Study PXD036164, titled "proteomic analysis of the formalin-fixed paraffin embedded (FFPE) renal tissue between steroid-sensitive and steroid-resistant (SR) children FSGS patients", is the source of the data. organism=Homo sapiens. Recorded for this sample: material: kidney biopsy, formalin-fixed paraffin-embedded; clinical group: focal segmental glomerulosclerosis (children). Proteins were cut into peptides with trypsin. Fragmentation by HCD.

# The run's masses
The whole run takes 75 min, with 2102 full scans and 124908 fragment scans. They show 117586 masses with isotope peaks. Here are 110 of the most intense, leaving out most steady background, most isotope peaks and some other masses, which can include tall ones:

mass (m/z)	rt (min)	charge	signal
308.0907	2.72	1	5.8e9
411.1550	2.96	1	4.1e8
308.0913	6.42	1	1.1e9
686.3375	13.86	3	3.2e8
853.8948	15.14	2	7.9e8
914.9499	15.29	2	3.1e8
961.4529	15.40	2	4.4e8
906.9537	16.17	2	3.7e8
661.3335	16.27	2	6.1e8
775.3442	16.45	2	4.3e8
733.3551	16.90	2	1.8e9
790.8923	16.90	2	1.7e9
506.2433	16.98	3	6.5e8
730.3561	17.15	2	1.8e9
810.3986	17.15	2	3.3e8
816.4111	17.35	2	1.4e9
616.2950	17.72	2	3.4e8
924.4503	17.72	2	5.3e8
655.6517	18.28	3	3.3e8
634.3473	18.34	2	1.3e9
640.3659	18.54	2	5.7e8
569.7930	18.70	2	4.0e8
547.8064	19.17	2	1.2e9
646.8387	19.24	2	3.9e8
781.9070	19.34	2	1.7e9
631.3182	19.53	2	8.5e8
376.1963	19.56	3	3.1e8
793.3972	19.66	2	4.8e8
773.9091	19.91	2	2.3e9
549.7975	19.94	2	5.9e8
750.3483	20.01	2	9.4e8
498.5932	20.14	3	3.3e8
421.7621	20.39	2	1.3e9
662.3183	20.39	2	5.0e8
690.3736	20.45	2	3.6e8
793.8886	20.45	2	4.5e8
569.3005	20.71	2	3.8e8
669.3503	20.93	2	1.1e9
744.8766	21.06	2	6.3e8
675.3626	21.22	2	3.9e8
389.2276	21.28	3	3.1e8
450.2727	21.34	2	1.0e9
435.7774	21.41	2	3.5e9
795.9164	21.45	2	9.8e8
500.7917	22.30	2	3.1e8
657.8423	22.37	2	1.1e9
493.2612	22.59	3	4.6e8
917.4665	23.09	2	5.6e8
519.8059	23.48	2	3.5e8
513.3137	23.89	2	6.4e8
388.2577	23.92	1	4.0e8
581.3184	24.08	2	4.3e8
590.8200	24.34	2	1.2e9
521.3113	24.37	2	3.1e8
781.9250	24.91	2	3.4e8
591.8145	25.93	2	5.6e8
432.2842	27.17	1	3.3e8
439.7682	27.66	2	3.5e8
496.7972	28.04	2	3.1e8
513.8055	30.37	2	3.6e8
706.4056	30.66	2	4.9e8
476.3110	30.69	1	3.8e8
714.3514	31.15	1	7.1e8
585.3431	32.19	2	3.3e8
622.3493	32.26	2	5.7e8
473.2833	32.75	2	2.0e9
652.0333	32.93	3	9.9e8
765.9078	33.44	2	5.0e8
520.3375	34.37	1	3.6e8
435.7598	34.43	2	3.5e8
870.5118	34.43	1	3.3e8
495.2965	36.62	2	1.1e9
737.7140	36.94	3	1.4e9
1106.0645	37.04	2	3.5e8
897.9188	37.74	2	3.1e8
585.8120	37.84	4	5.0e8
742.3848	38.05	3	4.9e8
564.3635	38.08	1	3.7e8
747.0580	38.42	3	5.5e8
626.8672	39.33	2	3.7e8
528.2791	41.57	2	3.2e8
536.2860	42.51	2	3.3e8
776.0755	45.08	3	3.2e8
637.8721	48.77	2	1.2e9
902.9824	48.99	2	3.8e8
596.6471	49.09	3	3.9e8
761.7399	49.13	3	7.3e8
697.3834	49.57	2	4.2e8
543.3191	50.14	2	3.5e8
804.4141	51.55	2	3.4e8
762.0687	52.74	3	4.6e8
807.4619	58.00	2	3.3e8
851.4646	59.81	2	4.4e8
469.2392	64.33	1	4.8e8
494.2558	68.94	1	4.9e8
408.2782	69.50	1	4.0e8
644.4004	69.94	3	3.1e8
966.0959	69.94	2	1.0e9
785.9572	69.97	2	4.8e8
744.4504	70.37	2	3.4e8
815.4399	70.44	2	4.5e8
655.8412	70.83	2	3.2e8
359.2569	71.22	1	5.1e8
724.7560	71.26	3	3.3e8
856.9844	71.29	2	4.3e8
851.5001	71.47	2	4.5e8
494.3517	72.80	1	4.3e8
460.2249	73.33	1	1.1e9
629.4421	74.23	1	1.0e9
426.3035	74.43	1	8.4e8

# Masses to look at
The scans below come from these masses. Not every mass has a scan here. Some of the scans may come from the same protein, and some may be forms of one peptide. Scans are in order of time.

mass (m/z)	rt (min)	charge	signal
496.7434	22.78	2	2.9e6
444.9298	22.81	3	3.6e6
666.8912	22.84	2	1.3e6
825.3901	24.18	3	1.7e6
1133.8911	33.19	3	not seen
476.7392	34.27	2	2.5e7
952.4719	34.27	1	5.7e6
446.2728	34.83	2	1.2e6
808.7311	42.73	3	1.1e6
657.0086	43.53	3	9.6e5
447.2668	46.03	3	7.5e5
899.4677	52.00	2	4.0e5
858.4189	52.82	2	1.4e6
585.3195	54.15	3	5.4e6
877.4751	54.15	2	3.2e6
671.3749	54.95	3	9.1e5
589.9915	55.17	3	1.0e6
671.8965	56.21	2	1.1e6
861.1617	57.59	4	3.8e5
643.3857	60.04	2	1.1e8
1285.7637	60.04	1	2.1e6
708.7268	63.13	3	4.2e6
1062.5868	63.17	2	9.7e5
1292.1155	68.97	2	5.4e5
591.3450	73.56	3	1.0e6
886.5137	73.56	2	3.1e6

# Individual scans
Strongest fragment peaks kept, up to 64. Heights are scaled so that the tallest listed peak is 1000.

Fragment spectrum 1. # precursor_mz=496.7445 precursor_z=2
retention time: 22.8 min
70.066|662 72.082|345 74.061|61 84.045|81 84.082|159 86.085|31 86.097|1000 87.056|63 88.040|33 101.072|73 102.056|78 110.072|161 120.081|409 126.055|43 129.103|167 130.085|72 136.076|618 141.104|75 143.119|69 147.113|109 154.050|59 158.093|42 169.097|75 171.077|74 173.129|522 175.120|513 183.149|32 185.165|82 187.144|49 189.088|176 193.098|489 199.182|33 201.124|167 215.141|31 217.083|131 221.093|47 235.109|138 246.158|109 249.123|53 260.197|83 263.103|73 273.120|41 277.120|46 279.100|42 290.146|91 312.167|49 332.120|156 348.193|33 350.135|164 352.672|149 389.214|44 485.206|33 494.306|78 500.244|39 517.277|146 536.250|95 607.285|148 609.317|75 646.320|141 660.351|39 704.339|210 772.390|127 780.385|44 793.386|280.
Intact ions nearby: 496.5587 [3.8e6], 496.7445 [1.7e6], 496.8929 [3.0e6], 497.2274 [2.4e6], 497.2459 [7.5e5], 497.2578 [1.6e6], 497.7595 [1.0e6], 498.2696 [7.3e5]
Best candidate: GYYDAYLK 98%
From: 5-formyltetrahydrofolate cyclo-ligase (MTHFS, P49914)
Peak identities: [(86.097, "immonium L/I"), (136.076, "immonium Y"), (193.098, "a2"), (129.103, "y1-H2O"), (350.135, "int(YDA)"), (84.082, "immonium K-NH3"), (772.390, "y6"), (147.113, "y1"), (260.197, "y2"), (494.306, "y4"), (609.317, "y5"), (130.085, "y1-NH3"), (221.093, "b2"), (88.040, "immonium D")]
Probable co-eluting peptide: SLFEQVDR (2+, m/z 497.26): y1 175.120, b2 201.124, y2 290.146, b3 348.193, y3 389.214, y4 517.277, y5 646.320, y6 793.386

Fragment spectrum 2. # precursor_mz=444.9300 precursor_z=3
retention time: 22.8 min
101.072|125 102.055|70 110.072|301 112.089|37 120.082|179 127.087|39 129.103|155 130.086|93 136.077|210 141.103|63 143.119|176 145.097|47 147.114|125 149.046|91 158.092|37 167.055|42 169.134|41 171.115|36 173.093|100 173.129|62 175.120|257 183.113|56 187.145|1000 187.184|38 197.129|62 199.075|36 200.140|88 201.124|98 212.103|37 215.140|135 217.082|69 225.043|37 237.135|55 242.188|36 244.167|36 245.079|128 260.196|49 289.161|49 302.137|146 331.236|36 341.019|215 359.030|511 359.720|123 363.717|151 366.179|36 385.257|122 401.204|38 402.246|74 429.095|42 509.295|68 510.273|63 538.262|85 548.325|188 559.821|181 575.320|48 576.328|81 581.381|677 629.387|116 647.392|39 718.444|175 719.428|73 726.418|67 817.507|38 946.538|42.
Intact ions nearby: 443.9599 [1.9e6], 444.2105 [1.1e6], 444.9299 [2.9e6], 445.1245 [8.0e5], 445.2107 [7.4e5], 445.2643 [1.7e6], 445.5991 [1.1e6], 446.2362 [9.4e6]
Best candidate: TITAEVHPVPLR 99%
From: Harmonin (USH1C, Q9Y6N9)
Peak identities: [(187.145, "a2"), (581.381, "y5"), (110.072, "immonium H"), (175.120, "y1"), (559.821, "y10++"), (718.444, "y6"), (302.137, "int(TAE)"), (215.140, "b2"), (359.720, "y6++"), (385.257, "y3"), (173.093, "int(TA)"), (102.055, "immonium E"), (509.295, "y9++"), (197.129, "b2-H2O"), (237.135, "int(VH)"), (145.097, "int(TA-CO)"), (946.538, "y8"), (817.507, "y7"), (401.204, "int(TAEV)"), (112.089, "immonium R-NH3"), (158.092, "y1-NH3"), (366.179, "int(EVH)")]

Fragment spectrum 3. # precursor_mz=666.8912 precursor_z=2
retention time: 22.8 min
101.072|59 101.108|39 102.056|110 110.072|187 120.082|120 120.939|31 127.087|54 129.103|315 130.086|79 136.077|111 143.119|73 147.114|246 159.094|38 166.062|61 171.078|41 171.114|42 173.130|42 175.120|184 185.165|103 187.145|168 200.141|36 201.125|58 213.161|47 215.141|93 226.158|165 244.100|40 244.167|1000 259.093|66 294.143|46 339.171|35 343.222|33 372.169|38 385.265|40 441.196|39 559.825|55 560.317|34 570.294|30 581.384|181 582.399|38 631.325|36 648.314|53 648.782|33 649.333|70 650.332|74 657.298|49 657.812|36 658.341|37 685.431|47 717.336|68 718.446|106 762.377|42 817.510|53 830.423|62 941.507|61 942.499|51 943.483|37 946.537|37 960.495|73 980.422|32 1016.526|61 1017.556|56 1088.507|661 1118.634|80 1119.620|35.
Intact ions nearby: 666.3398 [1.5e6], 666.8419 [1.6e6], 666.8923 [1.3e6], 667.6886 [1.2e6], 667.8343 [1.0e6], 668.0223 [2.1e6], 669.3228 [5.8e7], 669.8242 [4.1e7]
The same neutral mass as scan 2, in a different charge state and at about the same time. Shared peaks include scan 2's b2, y1, y3, y5, y6, y7, y8 and y10++.
Best candidate: TITAEVHPVPLR 99%
From: Harmonin (USH1C, Q9Y6N9)
Peak identities: [(110.072, "immonium H"), (175.120, "y1"), (581.384, "y5"), (187.145, "a2"), (102.056, "immonium E"), (718.446, "y6"), (215.141, "b2"), (1118.634, "y10"), (559.825, "y10++"), (817.510, "y7"), (385.265, "y3"), (946.537, "y8")]

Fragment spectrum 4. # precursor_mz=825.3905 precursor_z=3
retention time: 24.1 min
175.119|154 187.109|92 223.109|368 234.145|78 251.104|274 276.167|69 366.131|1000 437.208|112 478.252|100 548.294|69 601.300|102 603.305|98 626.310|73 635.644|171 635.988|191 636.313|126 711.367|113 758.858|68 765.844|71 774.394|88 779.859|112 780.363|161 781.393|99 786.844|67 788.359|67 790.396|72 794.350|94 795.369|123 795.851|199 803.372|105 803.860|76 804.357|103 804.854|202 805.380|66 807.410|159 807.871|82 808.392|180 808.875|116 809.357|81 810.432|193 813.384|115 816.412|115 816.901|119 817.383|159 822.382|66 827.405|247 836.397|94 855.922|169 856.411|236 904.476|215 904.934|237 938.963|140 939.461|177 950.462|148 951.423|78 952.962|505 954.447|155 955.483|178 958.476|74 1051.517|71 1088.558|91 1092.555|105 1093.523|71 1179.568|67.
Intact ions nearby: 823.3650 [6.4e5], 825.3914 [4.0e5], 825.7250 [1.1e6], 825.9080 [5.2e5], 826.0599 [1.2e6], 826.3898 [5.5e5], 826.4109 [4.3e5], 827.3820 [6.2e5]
Best candidate: unassigned

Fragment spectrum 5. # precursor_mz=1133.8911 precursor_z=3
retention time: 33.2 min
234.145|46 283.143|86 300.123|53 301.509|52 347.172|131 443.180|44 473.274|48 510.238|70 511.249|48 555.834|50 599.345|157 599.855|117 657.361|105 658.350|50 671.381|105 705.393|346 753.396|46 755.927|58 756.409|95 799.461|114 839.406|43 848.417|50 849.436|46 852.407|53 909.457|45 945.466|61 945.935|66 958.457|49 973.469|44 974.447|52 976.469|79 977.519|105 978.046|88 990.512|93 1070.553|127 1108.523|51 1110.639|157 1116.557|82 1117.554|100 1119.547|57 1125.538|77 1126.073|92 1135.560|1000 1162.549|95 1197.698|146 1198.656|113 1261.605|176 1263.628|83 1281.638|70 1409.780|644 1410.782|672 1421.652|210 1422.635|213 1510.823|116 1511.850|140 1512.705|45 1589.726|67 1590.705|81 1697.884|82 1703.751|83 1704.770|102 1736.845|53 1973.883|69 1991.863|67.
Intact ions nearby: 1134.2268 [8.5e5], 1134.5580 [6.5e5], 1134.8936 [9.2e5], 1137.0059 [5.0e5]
Best candidate: AFQYVETHGEVC[Carbamidomethyl]PANWTPDSPTIK[Methyl]PSPAASK 85%
From: Thioredoxin-dependent peroxide reductase, mitochondrial (PRDX3, P30048)
Peak identities: [(1410.782, "y14 M+1"), (1409.780, "y14"), (705.393, "y14++"), (1421.652, "b12"), (1261.605, "b11"), (1110.639, "y11"), (599.345, "y12++"), (1197.698, "y12"), (347.172, "b3"), (1510.823, "y15"), (799.461, "y8"), (657.361, "y7"), (283.143, "int(PAN)"), (1703.751, "b15"), (976.469, "b8"), (510.238, "b4"), (1973.883, "b17-NH3"), (1589.726, "b14"), (755.927, "y15++"), (1119.547, "y21++"), (300.123, "int(PDS)"), (555.834, "y11++"), (958.457, "b8-H2O"), (473.274, "y5"), (234.145, "y2"), (1512.705, "b27++"), (839.406, "b7")]

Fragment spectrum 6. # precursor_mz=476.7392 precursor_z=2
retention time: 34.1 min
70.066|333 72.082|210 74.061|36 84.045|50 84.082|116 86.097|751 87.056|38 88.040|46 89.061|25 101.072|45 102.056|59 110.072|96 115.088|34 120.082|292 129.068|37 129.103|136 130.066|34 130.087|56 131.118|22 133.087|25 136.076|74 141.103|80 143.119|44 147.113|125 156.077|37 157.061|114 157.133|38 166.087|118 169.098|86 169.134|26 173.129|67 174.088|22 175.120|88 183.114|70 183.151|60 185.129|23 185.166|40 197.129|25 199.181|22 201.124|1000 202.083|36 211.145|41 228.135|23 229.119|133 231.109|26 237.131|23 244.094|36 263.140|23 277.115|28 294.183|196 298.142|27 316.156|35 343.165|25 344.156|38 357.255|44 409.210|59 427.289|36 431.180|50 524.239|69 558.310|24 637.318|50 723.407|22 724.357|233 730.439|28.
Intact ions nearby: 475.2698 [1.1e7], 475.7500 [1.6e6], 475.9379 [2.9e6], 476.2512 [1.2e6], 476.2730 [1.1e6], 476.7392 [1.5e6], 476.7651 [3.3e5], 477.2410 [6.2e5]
Best candidate: DLSLDDFK 99%
From: Thioredoxin-dependent peroxide reductase, mitochondrial (PRDX3, P30048)
Peak identities: [(201.124, "a2"), (86.097, "immonium L/I"), (120.082, "immonium F"), (724.357, "y6"), (294.183, "y2"), (129.103, "y1-H2O"), (229.119, "b2"), (147.113, "y1"), (84.082, "immonium K-NH3"), (524.239, "y4"), (409.210, "y3"), (130.087, "y1-NH3"), (637.318, "y5"), (431.180, "int(SLDD)"), (88.040, "a1"), (316.156, "b3"), (298.142, "b3-H2O")]

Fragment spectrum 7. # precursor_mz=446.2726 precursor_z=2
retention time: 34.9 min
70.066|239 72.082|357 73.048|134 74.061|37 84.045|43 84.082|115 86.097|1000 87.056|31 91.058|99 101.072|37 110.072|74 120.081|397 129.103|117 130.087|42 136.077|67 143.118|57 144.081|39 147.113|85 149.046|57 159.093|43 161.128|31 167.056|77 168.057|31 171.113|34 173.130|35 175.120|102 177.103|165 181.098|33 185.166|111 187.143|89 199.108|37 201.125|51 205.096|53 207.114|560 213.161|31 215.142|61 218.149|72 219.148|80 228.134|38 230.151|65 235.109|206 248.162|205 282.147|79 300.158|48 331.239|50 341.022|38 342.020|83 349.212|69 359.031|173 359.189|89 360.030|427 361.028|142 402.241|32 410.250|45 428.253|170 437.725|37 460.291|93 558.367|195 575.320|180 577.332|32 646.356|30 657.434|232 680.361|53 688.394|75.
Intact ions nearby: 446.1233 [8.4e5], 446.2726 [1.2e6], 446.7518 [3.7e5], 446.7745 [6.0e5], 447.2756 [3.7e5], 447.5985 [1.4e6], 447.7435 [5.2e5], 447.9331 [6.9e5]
Best candidate: IGGISGIFK 60%
From: Lariat debranching enzyme (DBR1, Q9UK59), if the peptide is right
Peak identities: [(86.097, "immonium L/I"), (120.081, "immonium F"), (428.253, "b5"), (129.103, "y1-H2O"), (84.082, "immonium K-NH3"), (147.113, "y1"), (143.118, "a2"), (130.087, "y1-NH3"), (228.134, "b3"), (171.113, "b2")]

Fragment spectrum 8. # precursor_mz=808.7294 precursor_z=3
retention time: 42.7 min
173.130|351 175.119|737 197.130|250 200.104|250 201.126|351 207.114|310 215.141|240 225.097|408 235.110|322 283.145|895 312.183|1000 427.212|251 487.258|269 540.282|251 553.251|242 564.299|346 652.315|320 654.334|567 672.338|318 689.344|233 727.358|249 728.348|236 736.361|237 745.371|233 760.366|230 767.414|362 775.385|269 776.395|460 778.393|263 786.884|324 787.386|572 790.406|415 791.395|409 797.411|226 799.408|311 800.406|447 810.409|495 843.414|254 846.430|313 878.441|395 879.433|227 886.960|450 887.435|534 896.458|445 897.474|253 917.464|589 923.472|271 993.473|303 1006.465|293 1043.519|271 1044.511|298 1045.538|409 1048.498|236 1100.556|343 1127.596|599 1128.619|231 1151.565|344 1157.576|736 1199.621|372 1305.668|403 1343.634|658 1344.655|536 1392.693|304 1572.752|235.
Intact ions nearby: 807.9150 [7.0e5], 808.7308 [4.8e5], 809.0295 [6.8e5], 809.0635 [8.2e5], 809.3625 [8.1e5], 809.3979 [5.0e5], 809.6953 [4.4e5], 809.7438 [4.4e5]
Best candidate: FYQNVSITQGEGGFEINLDHR 99%
From: ATP synthase mitochondrial F1 complex assembly factor 2 (ATPAF2, Q8N5M1)
Peak identities: [(312.183, "y2"), (283.145, "a2"), (175.119, "y1"), (1157.576, "y10"), (1343.634, "y12"), (787.386, "y14++ M+1"), (654.334, "y5"), (896.458, "y7"), (878.441, "y7-H2O"), (767.414, "y6"), (1100.556, "y9"), (786.884, "y14++"), (652.315, "b5"), (993.473, "y18++"), (1043.519, "y8"), (843.414, "y15++"), (540.282, "y4"), (427.212, "y3"), (727.358, "y13-H2O++"), (553.251, "b4"), (736.361, "y13++"), (1048.498, "y19-H2O++"), (1572.752, "y14"), (879.433, "y7-NH3")]

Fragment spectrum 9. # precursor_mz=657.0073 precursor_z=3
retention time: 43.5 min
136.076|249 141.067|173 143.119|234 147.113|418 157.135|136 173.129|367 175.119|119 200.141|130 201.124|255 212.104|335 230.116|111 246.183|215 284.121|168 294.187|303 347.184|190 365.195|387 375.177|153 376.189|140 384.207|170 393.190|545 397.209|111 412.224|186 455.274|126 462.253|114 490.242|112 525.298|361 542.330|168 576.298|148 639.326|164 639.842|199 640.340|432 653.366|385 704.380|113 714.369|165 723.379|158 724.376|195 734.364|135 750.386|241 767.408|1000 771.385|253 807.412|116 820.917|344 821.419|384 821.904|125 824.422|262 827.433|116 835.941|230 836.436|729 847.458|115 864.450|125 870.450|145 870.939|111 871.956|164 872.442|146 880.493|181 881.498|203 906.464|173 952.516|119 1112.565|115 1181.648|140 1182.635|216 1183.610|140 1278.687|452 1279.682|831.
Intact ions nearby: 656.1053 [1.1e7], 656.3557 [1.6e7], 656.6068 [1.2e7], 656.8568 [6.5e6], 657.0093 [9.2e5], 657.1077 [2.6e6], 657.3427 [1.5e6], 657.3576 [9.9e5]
Best candidate: no reliable match

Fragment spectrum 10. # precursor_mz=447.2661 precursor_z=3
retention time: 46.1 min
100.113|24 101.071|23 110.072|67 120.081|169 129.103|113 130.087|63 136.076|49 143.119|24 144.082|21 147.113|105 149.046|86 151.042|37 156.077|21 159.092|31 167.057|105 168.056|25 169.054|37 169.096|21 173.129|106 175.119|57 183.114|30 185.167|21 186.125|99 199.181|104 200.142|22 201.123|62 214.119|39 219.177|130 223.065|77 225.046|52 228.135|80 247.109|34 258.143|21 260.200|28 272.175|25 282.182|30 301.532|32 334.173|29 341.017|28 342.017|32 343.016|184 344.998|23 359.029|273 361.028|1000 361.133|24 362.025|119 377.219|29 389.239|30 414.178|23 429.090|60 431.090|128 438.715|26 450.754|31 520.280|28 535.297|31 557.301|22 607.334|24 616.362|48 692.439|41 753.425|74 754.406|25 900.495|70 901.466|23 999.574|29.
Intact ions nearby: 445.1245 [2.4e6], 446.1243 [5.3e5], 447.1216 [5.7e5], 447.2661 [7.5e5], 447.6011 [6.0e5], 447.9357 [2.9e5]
Best candidate: ILNVFHELNLK 99%
From: Sodium/hydrogen exchanger 3 (SLC9A3, P48764)
Peak identities: [(120.081, "immonium F"), (129.103, "y1-H2O"), (147.113, "y1"), (199.181, "a2"), (753.425, "y6"), (900.495, "y7"), (110.072, "immonium H"), (130.087, "y1-NH3"), (616.362, "y5"), (450.754, "y7++"), (377.219, "y6++"), (999.574, "y8"), (260.200, "y2"), (557.301, "y9++")]

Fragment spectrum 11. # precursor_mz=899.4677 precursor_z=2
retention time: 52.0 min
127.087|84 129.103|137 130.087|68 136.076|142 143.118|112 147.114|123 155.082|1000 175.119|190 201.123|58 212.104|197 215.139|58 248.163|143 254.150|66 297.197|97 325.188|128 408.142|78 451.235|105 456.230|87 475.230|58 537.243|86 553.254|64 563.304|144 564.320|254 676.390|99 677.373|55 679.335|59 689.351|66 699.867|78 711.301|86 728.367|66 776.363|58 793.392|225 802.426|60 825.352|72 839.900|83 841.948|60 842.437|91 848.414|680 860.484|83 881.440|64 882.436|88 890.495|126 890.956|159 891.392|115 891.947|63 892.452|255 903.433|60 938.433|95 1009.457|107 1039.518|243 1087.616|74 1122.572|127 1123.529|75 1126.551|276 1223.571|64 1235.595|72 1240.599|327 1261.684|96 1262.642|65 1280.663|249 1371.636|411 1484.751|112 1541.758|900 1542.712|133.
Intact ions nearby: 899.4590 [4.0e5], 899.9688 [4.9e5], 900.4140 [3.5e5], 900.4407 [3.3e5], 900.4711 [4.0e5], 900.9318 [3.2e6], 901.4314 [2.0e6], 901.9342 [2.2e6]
Best candidate: [Formyl]-NGGLGHM[Oxidation]NIALLSDLTK 25%
From: Thioredoxin-dependent peroxide reductase, mitochondrial (PRDX3, P30048), if the peptide is right
Peak identities: [(890.956, "parent-NH3++"), (563.304, "y5"), (248.163, "y2"), (129.103, "y1-H2O"), (147.114, "y1"), (1009.457, "b10"), (676.390, "y6"), (938.433, "b9"), (711.301, "b7"), (825.352, "b8"), (130.087, "y1-NH3"), (553.254, "b11-NH3++"), (677.373, "y12-H2O++")]

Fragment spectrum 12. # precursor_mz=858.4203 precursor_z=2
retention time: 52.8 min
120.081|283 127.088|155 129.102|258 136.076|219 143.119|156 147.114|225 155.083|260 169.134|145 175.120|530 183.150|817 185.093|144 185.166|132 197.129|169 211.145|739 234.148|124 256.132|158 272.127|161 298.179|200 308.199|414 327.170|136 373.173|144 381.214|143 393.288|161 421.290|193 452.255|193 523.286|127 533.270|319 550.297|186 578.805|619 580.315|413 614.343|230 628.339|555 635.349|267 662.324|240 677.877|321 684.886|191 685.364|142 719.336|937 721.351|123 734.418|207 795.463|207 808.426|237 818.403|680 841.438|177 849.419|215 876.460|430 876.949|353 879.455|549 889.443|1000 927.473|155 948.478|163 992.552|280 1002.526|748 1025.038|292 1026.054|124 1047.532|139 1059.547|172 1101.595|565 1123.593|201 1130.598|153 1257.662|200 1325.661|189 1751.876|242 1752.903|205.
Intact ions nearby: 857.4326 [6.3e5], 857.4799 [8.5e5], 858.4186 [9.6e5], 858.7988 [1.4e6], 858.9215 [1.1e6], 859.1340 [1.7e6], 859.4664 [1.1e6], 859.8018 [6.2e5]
Best candidate: STTTSDMIAEVGAAFSK 99%
From: ATP-dependent (S)-NAD(P)H-hydrate dehydratase (NAXD, Q8IW45)
Peak identities: [(879.455, "y9"), (580.315, "y6"), (120.081, "immonium F"), (992.552, "y10"), (129.102, "y1-H2O"), (808.426, "y8"), (147.114, "y1"), (849.419, "parent-H2O++"), (1123.593, "y11"), (452.255, "y4"), (1325.661, "y13"), (272.127, "b3-H2O"), (373.173, "b4-H2O"), (381.214, "y3"), (523.286, "y5"), (234.148, "y2")]

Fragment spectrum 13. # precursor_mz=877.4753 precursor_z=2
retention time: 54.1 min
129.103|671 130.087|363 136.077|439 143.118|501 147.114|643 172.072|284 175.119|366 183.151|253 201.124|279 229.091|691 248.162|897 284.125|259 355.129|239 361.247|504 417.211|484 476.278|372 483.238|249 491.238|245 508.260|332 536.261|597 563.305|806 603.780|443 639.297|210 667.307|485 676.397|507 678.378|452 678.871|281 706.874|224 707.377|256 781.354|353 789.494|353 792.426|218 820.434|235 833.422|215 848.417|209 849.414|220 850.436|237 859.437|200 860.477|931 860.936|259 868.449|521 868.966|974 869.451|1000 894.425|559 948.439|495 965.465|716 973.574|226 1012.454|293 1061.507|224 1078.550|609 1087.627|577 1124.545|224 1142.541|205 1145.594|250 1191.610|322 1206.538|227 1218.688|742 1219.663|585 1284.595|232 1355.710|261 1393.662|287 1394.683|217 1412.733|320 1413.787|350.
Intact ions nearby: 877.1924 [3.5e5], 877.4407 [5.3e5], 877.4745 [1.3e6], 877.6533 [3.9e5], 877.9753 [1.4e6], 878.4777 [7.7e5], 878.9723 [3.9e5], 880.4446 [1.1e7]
Best candidate: NGGLGHMNIALLSDLTK 99%
From: Thioredoxin-dependent peroxide reductase, mitochondrial (PRDX3, P30048)
Peak identities: [(868.966, "parent-NH3++"), (248.162, "y2"), (563.305, "y5"), (1218.688, "y11"), (965.465, "b10"), (229.091, "b3"), (129.103, "y1-H2O"), (147.114, "y1"), (1078.550, "b11"), (536.261, "b6"), (1087.627, "y10"), (894.425, "b9"), (868.449, "parent-H2O++"), (676.397, "y6"), (361.247, "y3"), (948.439, "b10-NH3"), (667.307, "b7"), (678.378, "y12++"), (476.278, "y4"), (130.087, "y1-NH3"), (781.354, "b8"), (1191.610, "b12"), (1412.733, "y13"), (1393.662, "b14"), (172.072, "b2"), (201.124, "int(LS)"), (1355.710, "y12"), (707.377, "y13++ M+1"), (483.238, "b10++"), (820.434, "y16++"), (973.574, "y9"), (706.874, "y13++"), (1061.507, "b11-NH3")]

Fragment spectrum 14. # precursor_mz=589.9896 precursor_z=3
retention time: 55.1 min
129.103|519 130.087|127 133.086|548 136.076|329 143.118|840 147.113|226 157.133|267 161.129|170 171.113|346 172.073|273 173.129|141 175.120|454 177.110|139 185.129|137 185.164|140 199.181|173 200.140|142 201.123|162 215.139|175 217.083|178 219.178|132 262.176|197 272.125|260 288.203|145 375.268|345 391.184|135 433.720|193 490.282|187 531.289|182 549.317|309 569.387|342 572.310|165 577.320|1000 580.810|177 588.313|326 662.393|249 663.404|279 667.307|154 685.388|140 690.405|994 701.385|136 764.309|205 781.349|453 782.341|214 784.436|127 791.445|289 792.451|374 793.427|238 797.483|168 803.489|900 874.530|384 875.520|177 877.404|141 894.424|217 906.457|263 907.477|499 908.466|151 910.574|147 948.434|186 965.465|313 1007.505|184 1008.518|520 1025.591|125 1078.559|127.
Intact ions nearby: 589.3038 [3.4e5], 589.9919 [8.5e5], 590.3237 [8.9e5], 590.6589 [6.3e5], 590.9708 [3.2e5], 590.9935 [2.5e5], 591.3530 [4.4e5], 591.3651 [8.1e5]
Best candidate: no reliable match

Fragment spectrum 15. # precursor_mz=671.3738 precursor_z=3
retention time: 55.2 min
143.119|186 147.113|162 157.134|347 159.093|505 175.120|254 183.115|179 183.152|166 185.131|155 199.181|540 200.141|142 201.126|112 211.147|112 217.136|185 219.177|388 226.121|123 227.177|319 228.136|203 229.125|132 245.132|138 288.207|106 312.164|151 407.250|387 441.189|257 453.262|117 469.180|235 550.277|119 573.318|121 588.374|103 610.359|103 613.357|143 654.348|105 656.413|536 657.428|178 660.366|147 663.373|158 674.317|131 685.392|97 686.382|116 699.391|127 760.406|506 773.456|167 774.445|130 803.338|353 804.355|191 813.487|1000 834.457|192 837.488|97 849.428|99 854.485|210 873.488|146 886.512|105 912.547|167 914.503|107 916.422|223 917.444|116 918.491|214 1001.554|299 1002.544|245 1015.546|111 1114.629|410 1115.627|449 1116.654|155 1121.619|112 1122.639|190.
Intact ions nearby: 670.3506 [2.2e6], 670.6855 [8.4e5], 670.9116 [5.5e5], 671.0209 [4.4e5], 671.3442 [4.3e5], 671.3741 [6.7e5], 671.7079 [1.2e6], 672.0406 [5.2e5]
Best candidate: ALPFWNEEIVPQIK[Methyl]EGK 20%; ALPFWNEEIVPQIKEGK[Methyl] 5%; ALPFWNEEIVPQIKE[Methyl]GK 5%
The site of the modification is ambiguous.
From: Phosphoglycerate mutase 1 (PGAM1, P18669) (or a close relative), if the peptide is right
Peak identities (top candidate): [(813.487, "y7"), (159.093, "immonium W"), (407.250, "y7++"), (803.338, "int(PFWNEE)"), (157.134, "a2"), (912.547, "y8"), (147.113, "y1"), (185.131, "b2"), (699.391, "y12++"), (914.503, "y15++"), (588.374, "y5"), (610.359, "int(PQIK[Methyl]E)")]

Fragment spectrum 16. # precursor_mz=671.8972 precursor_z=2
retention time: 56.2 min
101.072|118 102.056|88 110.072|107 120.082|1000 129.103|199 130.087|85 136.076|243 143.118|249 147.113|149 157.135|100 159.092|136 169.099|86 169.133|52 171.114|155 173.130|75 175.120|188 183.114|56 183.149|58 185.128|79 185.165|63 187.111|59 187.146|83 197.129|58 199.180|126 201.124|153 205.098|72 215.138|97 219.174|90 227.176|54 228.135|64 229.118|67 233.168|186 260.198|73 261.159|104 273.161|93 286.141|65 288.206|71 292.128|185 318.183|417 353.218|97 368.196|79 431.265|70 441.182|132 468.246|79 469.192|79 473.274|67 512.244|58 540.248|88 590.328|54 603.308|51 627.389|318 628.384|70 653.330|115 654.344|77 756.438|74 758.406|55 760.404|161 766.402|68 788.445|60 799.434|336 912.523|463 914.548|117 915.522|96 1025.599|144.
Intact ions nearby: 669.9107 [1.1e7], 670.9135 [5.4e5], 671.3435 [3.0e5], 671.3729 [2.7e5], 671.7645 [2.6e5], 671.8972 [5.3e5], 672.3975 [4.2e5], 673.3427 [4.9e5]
Best candidate: GLFIID[Carbamidomethyl]PNGVIK 75%
From: Thioredoxin-dependent peroxide reductase, mitochondrial (PRDX3, P30048), if the peptide is right
Peak identities: [(120.082, "immonium F"), (912.523, "y8"), (318.183, "b3"), (799.434, "y7"), (627.389, "y6"), (143.118, "a2"), (129.103, "y1-H2O"), (233.168, "int(LF-CO)"), (171.114, "b2"), (147.113, "y1"), (1025.599, "y9"), (199.180, "int(II-CO)"), (261.159, "int(LF)"), (130.087, "y1-NH3"), (368.196, "int(PNGV)"), (260.198, "y2"), (431.265, "b4"), (286.141, "int(ID[Carbamidomethyl])"), (227.176, "int(II)")]

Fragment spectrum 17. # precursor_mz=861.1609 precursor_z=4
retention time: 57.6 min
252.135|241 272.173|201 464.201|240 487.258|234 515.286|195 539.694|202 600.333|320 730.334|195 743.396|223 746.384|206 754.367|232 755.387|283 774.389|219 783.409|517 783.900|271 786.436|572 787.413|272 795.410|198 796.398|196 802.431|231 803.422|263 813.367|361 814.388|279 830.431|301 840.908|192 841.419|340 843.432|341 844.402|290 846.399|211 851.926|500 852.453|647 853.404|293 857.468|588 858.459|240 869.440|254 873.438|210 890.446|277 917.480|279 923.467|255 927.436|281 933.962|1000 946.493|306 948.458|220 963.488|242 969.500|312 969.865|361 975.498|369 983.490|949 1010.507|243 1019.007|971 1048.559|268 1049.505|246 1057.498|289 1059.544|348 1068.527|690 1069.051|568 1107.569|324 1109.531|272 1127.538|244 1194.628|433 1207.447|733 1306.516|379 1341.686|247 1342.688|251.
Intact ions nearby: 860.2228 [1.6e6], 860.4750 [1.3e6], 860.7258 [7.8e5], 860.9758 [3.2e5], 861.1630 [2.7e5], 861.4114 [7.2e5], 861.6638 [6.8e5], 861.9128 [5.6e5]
Best candidate: ANEFHDVNC[Trioxidation]EVVAVSVDSHFSHLAWINTPR 85%
From: Thioredoxin-dependent peroxide reductase, mitochondrial (PRDX3, P30048)
Peak identities: [(933.962, "y16++"), (1019.007, "y18++"), (983.490, "y17++"), (1207.447, "b10"), (857.468, "y7"), (786.436, "y6"), (783.409, "y13++"), (1194.628, "y10"), (1306.516, "b11"), (813.367, "b7"), (1059.544, "y19-H2O++"), (1057.498, "b28+++"), (890.446, "y15++"), (1342.688, "y11 M+1"), (1341.686, "y11"), (1010.507, "y18-NH3++"), (464.201, "b8++"), (487.258, "y4"), (948.458, "y25+++"), (774.389, "y13-H2O++"), (539.694, "b9++"), (272.173, "y2"), (840.908, "y14++")]

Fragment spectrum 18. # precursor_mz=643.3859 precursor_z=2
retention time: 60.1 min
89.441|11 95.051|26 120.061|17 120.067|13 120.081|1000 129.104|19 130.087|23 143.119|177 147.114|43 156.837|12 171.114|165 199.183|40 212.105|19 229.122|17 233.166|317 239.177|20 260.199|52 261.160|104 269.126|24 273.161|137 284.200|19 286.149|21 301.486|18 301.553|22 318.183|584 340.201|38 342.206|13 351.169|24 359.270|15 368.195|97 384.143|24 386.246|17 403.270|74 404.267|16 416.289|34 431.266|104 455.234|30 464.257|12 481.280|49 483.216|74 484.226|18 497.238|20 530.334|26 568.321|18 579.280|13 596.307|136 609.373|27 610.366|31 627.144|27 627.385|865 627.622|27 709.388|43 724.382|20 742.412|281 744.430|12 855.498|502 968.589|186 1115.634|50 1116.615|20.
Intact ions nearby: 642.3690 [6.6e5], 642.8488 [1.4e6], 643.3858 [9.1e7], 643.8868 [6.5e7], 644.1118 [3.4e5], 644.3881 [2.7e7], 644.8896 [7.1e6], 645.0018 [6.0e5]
Best candidate: GLFIIDPNGVIK 99%
From: Thioredoxin-dependent peroxide reductase, mitochondrial (PRDX3, P30048)
Peak identities: [(120.081, "immonium F"), (627.385, "y6"), (318.183, "b3"), (855.498, "y8"), (233.166, "int(LF-CO)"), (742.412, "y7"), (968.589, "y9"), (143.119, "a2"), (171.114, "b2"), (261.160, "int(LF)"), (431.266, "b4"), (368.195, "int(PNGV)"), (403.270, "a4"), (260.199, "y2"), (481.280, "int(PNGVI)"), (147.114, "y1"), (416.289, "y4"), (610.366, "y6-NH3"), (530.334, "y5"), (269.126, "int(PNG)"), (130.087, "y1-NH3"), (129.104, "y1-H2O"), (212.105, "int(PN)"), (359.270, "y3"), (342.206, "int(IID)")]

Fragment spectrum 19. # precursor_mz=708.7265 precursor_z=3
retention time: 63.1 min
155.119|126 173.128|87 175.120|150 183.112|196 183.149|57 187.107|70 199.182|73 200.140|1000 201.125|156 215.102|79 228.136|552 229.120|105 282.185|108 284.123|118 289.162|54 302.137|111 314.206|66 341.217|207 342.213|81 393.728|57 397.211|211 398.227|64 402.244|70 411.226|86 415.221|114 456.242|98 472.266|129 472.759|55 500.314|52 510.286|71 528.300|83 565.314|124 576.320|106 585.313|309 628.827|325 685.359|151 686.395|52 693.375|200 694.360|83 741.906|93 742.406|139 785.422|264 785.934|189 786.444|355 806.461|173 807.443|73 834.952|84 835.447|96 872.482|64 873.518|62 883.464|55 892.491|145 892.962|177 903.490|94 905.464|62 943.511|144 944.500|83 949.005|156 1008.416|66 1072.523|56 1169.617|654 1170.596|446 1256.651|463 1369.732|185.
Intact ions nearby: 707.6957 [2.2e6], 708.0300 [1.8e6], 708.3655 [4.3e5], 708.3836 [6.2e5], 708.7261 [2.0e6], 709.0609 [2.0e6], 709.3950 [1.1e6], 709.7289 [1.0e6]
Best candidate: NLIDVSLLSPEHLQYLNR 99%
From: Xaa-Pro aminopeptidase 2 (XPNPEP2, O43895)
Peak identities: [(200.140, "a2"), (1169.617, "y9"), (228.136, "b2"), (1256.651, "y10"), (628.827, "y10++"), (585.313, "y9++"), (785.422, "y13++"), (341.217, "b3"), (693.375, "y5"), (183.112, "int(SL-H2O)"), (1369.732, "y11"), (806.461, "y6"), (201.125, "int(SL)"), (949.005, "y16++"), (685.359, "y11++"), (175.120, "y1"), (892.491, "y15++"), (943.511, "y7"), (742.406, "y12++ M+1"), (472.266, "y7++"), (565.314, "y4"), (284.123, "int(DVS-H2O)"), (415.221, "int(IDVS)"), (302.137, "int(DVS)"), (229.120, "int(ID)"), (456.242, "b4"), (835.447, "y14++ M+1"), (741.906, "y12++"), (173.128, "int(SL-CO)"), (834.952, "y14++"), (215.102, "int(DV)"), (187.107, "int(VS)"), (402.244, "y3"), (883.464, "y15-H2O++"), (289.162, "y2")]

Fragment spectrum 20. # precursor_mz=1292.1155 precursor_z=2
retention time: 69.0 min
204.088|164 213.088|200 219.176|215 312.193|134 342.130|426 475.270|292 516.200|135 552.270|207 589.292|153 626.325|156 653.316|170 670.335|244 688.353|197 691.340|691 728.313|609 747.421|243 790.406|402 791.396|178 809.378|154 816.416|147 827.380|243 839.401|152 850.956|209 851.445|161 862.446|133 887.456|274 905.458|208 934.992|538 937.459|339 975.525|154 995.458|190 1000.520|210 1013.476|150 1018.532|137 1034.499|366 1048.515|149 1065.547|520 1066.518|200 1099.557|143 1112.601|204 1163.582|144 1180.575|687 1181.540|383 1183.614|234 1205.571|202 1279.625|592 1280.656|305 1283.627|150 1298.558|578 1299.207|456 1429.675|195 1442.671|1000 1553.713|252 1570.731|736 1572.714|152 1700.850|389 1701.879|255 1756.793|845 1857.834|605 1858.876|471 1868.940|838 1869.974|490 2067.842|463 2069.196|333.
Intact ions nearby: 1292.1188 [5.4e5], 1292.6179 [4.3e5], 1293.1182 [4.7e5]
Best candidate: SSPDEPLTWQYVDQFVSESGGVR 99%
From: Harmonin (USH1C, Q9Y6N9)
Peak identities: [(1442.671, "y13"), (1570.731, "y14"), (691.340, "y7"), (1180.575, "y11"), (1279.625, "y12"), (1065.547, "y10"), (342.130, "int(PDE)"), (790.406, "y8"), (1034.499, "y18++"), (937.459, "y9"), (475.270, "y5"), (1553.713, "y14-NH3"), (827.380, "b8"), (552.270, "int(PDEPL)"), (995.458, "b9-H2O"), (653.316, "int(PDEPLT)"), (809.378, "b8-H2O"), (1013.476, "b9"), (1048.515, "y10-NH3"), (516.200, "b5"), (312.193, "int(PLT)")]

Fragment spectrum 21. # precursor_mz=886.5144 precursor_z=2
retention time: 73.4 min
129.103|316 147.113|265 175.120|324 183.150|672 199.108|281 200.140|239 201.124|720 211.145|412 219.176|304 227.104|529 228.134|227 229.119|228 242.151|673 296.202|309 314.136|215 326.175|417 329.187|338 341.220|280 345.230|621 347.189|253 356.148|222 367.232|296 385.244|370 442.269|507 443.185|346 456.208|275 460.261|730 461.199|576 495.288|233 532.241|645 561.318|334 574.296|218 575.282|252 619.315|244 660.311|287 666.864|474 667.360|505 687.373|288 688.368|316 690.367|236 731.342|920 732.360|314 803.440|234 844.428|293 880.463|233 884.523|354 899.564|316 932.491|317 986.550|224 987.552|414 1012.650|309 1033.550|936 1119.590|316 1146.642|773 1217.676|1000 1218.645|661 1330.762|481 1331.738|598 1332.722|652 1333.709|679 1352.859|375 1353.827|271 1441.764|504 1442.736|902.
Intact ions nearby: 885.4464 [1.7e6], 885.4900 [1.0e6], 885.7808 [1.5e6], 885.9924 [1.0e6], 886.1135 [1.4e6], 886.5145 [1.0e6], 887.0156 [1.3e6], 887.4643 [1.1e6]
Best candidate: LSLQLALTELETLAEK 99%
From: Rho guanine nucleotide exchange factor 10-like protein (ARHGEF10L, Q9HCE6)
Peak identities: [(1217.676, "y11"), (1033.550, "y9"), (1146.642, "y10"), (201.124, "b2"), (442.269, "b4"), (1441.764, "y13-NH3"), (1330.762, "y12"), (329.187, "y3-H2O"), (561.318, "y5"), (932.491, "y8"), (129.103, "y1-H2O"), (296.202, "b3-H2O"), (147.113, "y1"), (347.189, "y3"), (690.367, "y6"), (803.440, "y7")]

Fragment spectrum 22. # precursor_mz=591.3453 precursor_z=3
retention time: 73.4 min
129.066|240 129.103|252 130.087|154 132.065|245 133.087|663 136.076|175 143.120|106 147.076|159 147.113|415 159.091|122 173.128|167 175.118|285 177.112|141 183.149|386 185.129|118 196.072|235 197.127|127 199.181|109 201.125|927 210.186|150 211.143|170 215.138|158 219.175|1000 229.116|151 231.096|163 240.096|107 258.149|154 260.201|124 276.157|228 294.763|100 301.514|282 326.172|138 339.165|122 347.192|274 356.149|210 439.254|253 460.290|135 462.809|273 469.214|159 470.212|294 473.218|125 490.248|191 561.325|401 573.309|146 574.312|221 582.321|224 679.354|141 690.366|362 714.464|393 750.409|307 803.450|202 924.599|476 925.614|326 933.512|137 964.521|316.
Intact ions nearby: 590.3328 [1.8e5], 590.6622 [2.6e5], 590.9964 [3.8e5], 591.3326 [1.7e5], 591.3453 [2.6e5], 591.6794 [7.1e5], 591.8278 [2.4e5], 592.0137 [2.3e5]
Same neutral mass as scan 21, at another charge and at about the same time. The peaks in common include scan 21's b2, y1, y3, y5, y6 and y7.
Best candidate: LSLQLALTELETLAEK 90%
From: Rho guanine nucleotide exchange factor 10-like protein (ARHGEF10L, Q9HCE6)
Peak identities: [(201.125, "b2"), (147.113, "y1"), (561.325, "y5"), (690.366, "y6"), (347.192, "y3"), (129.103, "y1-H2O"), (276.157, "y2"), (803.450, "y7"), (173.128, "a2"), (130.087, "y1-NH3"), (258.149, "y2-H2O")]

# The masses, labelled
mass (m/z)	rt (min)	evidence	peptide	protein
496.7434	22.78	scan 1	GYYDAYLK	MTHFS
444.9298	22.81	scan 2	TITAEVHPVPLR	USH1C
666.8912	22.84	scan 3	TITAEVHPVPLR	USH1C
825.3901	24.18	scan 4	unknown	-
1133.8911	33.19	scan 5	AFQYVETHGEVC[Carbamidomethyl]PANWTPDSPTIK[Methyl]PSPAASK	PRDX3
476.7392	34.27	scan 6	DLSLDDFK	PRDX3
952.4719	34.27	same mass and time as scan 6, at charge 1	DLSLDDFK	PRDX3
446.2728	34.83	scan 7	IGGISGIFK (uncertain)	DBR1, if the peptide is right
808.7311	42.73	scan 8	FYQNVSITQGEGGFEINLDHR	ATPAF2
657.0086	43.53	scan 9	unknown	-
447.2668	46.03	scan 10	ILNVFHELNLK	SLC9A3
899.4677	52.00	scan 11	[Formyl]-NGGLGHM[Oxidation]NIALLSDLTK (only a guess)	PRDX3, if the peptide is right
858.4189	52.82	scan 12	STTTSDMIAEVGAAFSK	NAXD
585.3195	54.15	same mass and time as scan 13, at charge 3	NGGLGHMNIALLSDLTK	PRDX3
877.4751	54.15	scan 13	NGGLGHMNIALLSDLTK	PRDX3
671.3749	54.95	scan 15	ALPFWNEEIVPQIK[Methyl]EGK (only a guess)	PGAM1 (or a close relative), if the peptide is right
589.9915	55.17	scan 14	unknown	-
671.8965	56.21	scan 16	GLFIID[Carbamidomethyl]PNGVIK (uncertain)	PRDX3, if the peptide is right
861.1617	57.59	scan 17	ANEFHDVNC[Trioxidation]EVVAVSVDSHFSHLAWINTPR	PRDX3
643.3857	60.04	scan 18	GLFIIDPNGVIK	PRDX3
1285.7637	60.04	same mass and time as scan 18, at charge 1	GLFIIDPNGVIK	PRDX3
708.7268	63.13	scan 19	NLIDVSLLSPEHLQYLNR	XPNPEP2
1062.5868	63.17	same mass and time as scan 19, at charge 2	NLIDVSLLSPEHLQYLNR	XPNPEP2
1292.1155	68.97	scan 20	SSPDEPLTWQYVDQFVSESGGVR	USH1C
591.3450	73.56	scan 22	LSLQLALTELETLAEK	ARHGEF10L
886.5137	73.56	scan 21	LSLQLALTELETLAEK	ARHGEF10L

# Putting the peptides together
- Scans 2, 3 and 20: 2 peptides of Harmonin (USH1C, Q9Y6N9). These scans cover residues 174-196 and 389-400 of its 552 residues.
- Scans 5, 6, 13, 17 and 18: 5 peptides of Thioredoxin-dependent peroxide reductase, mitochondrial (PRDX3, P30048). These scans cover residues 84-91, 119-148, 150-166, 185-196 and 218-248 of its 256 residues. Scans 11 and 16 may belong here too.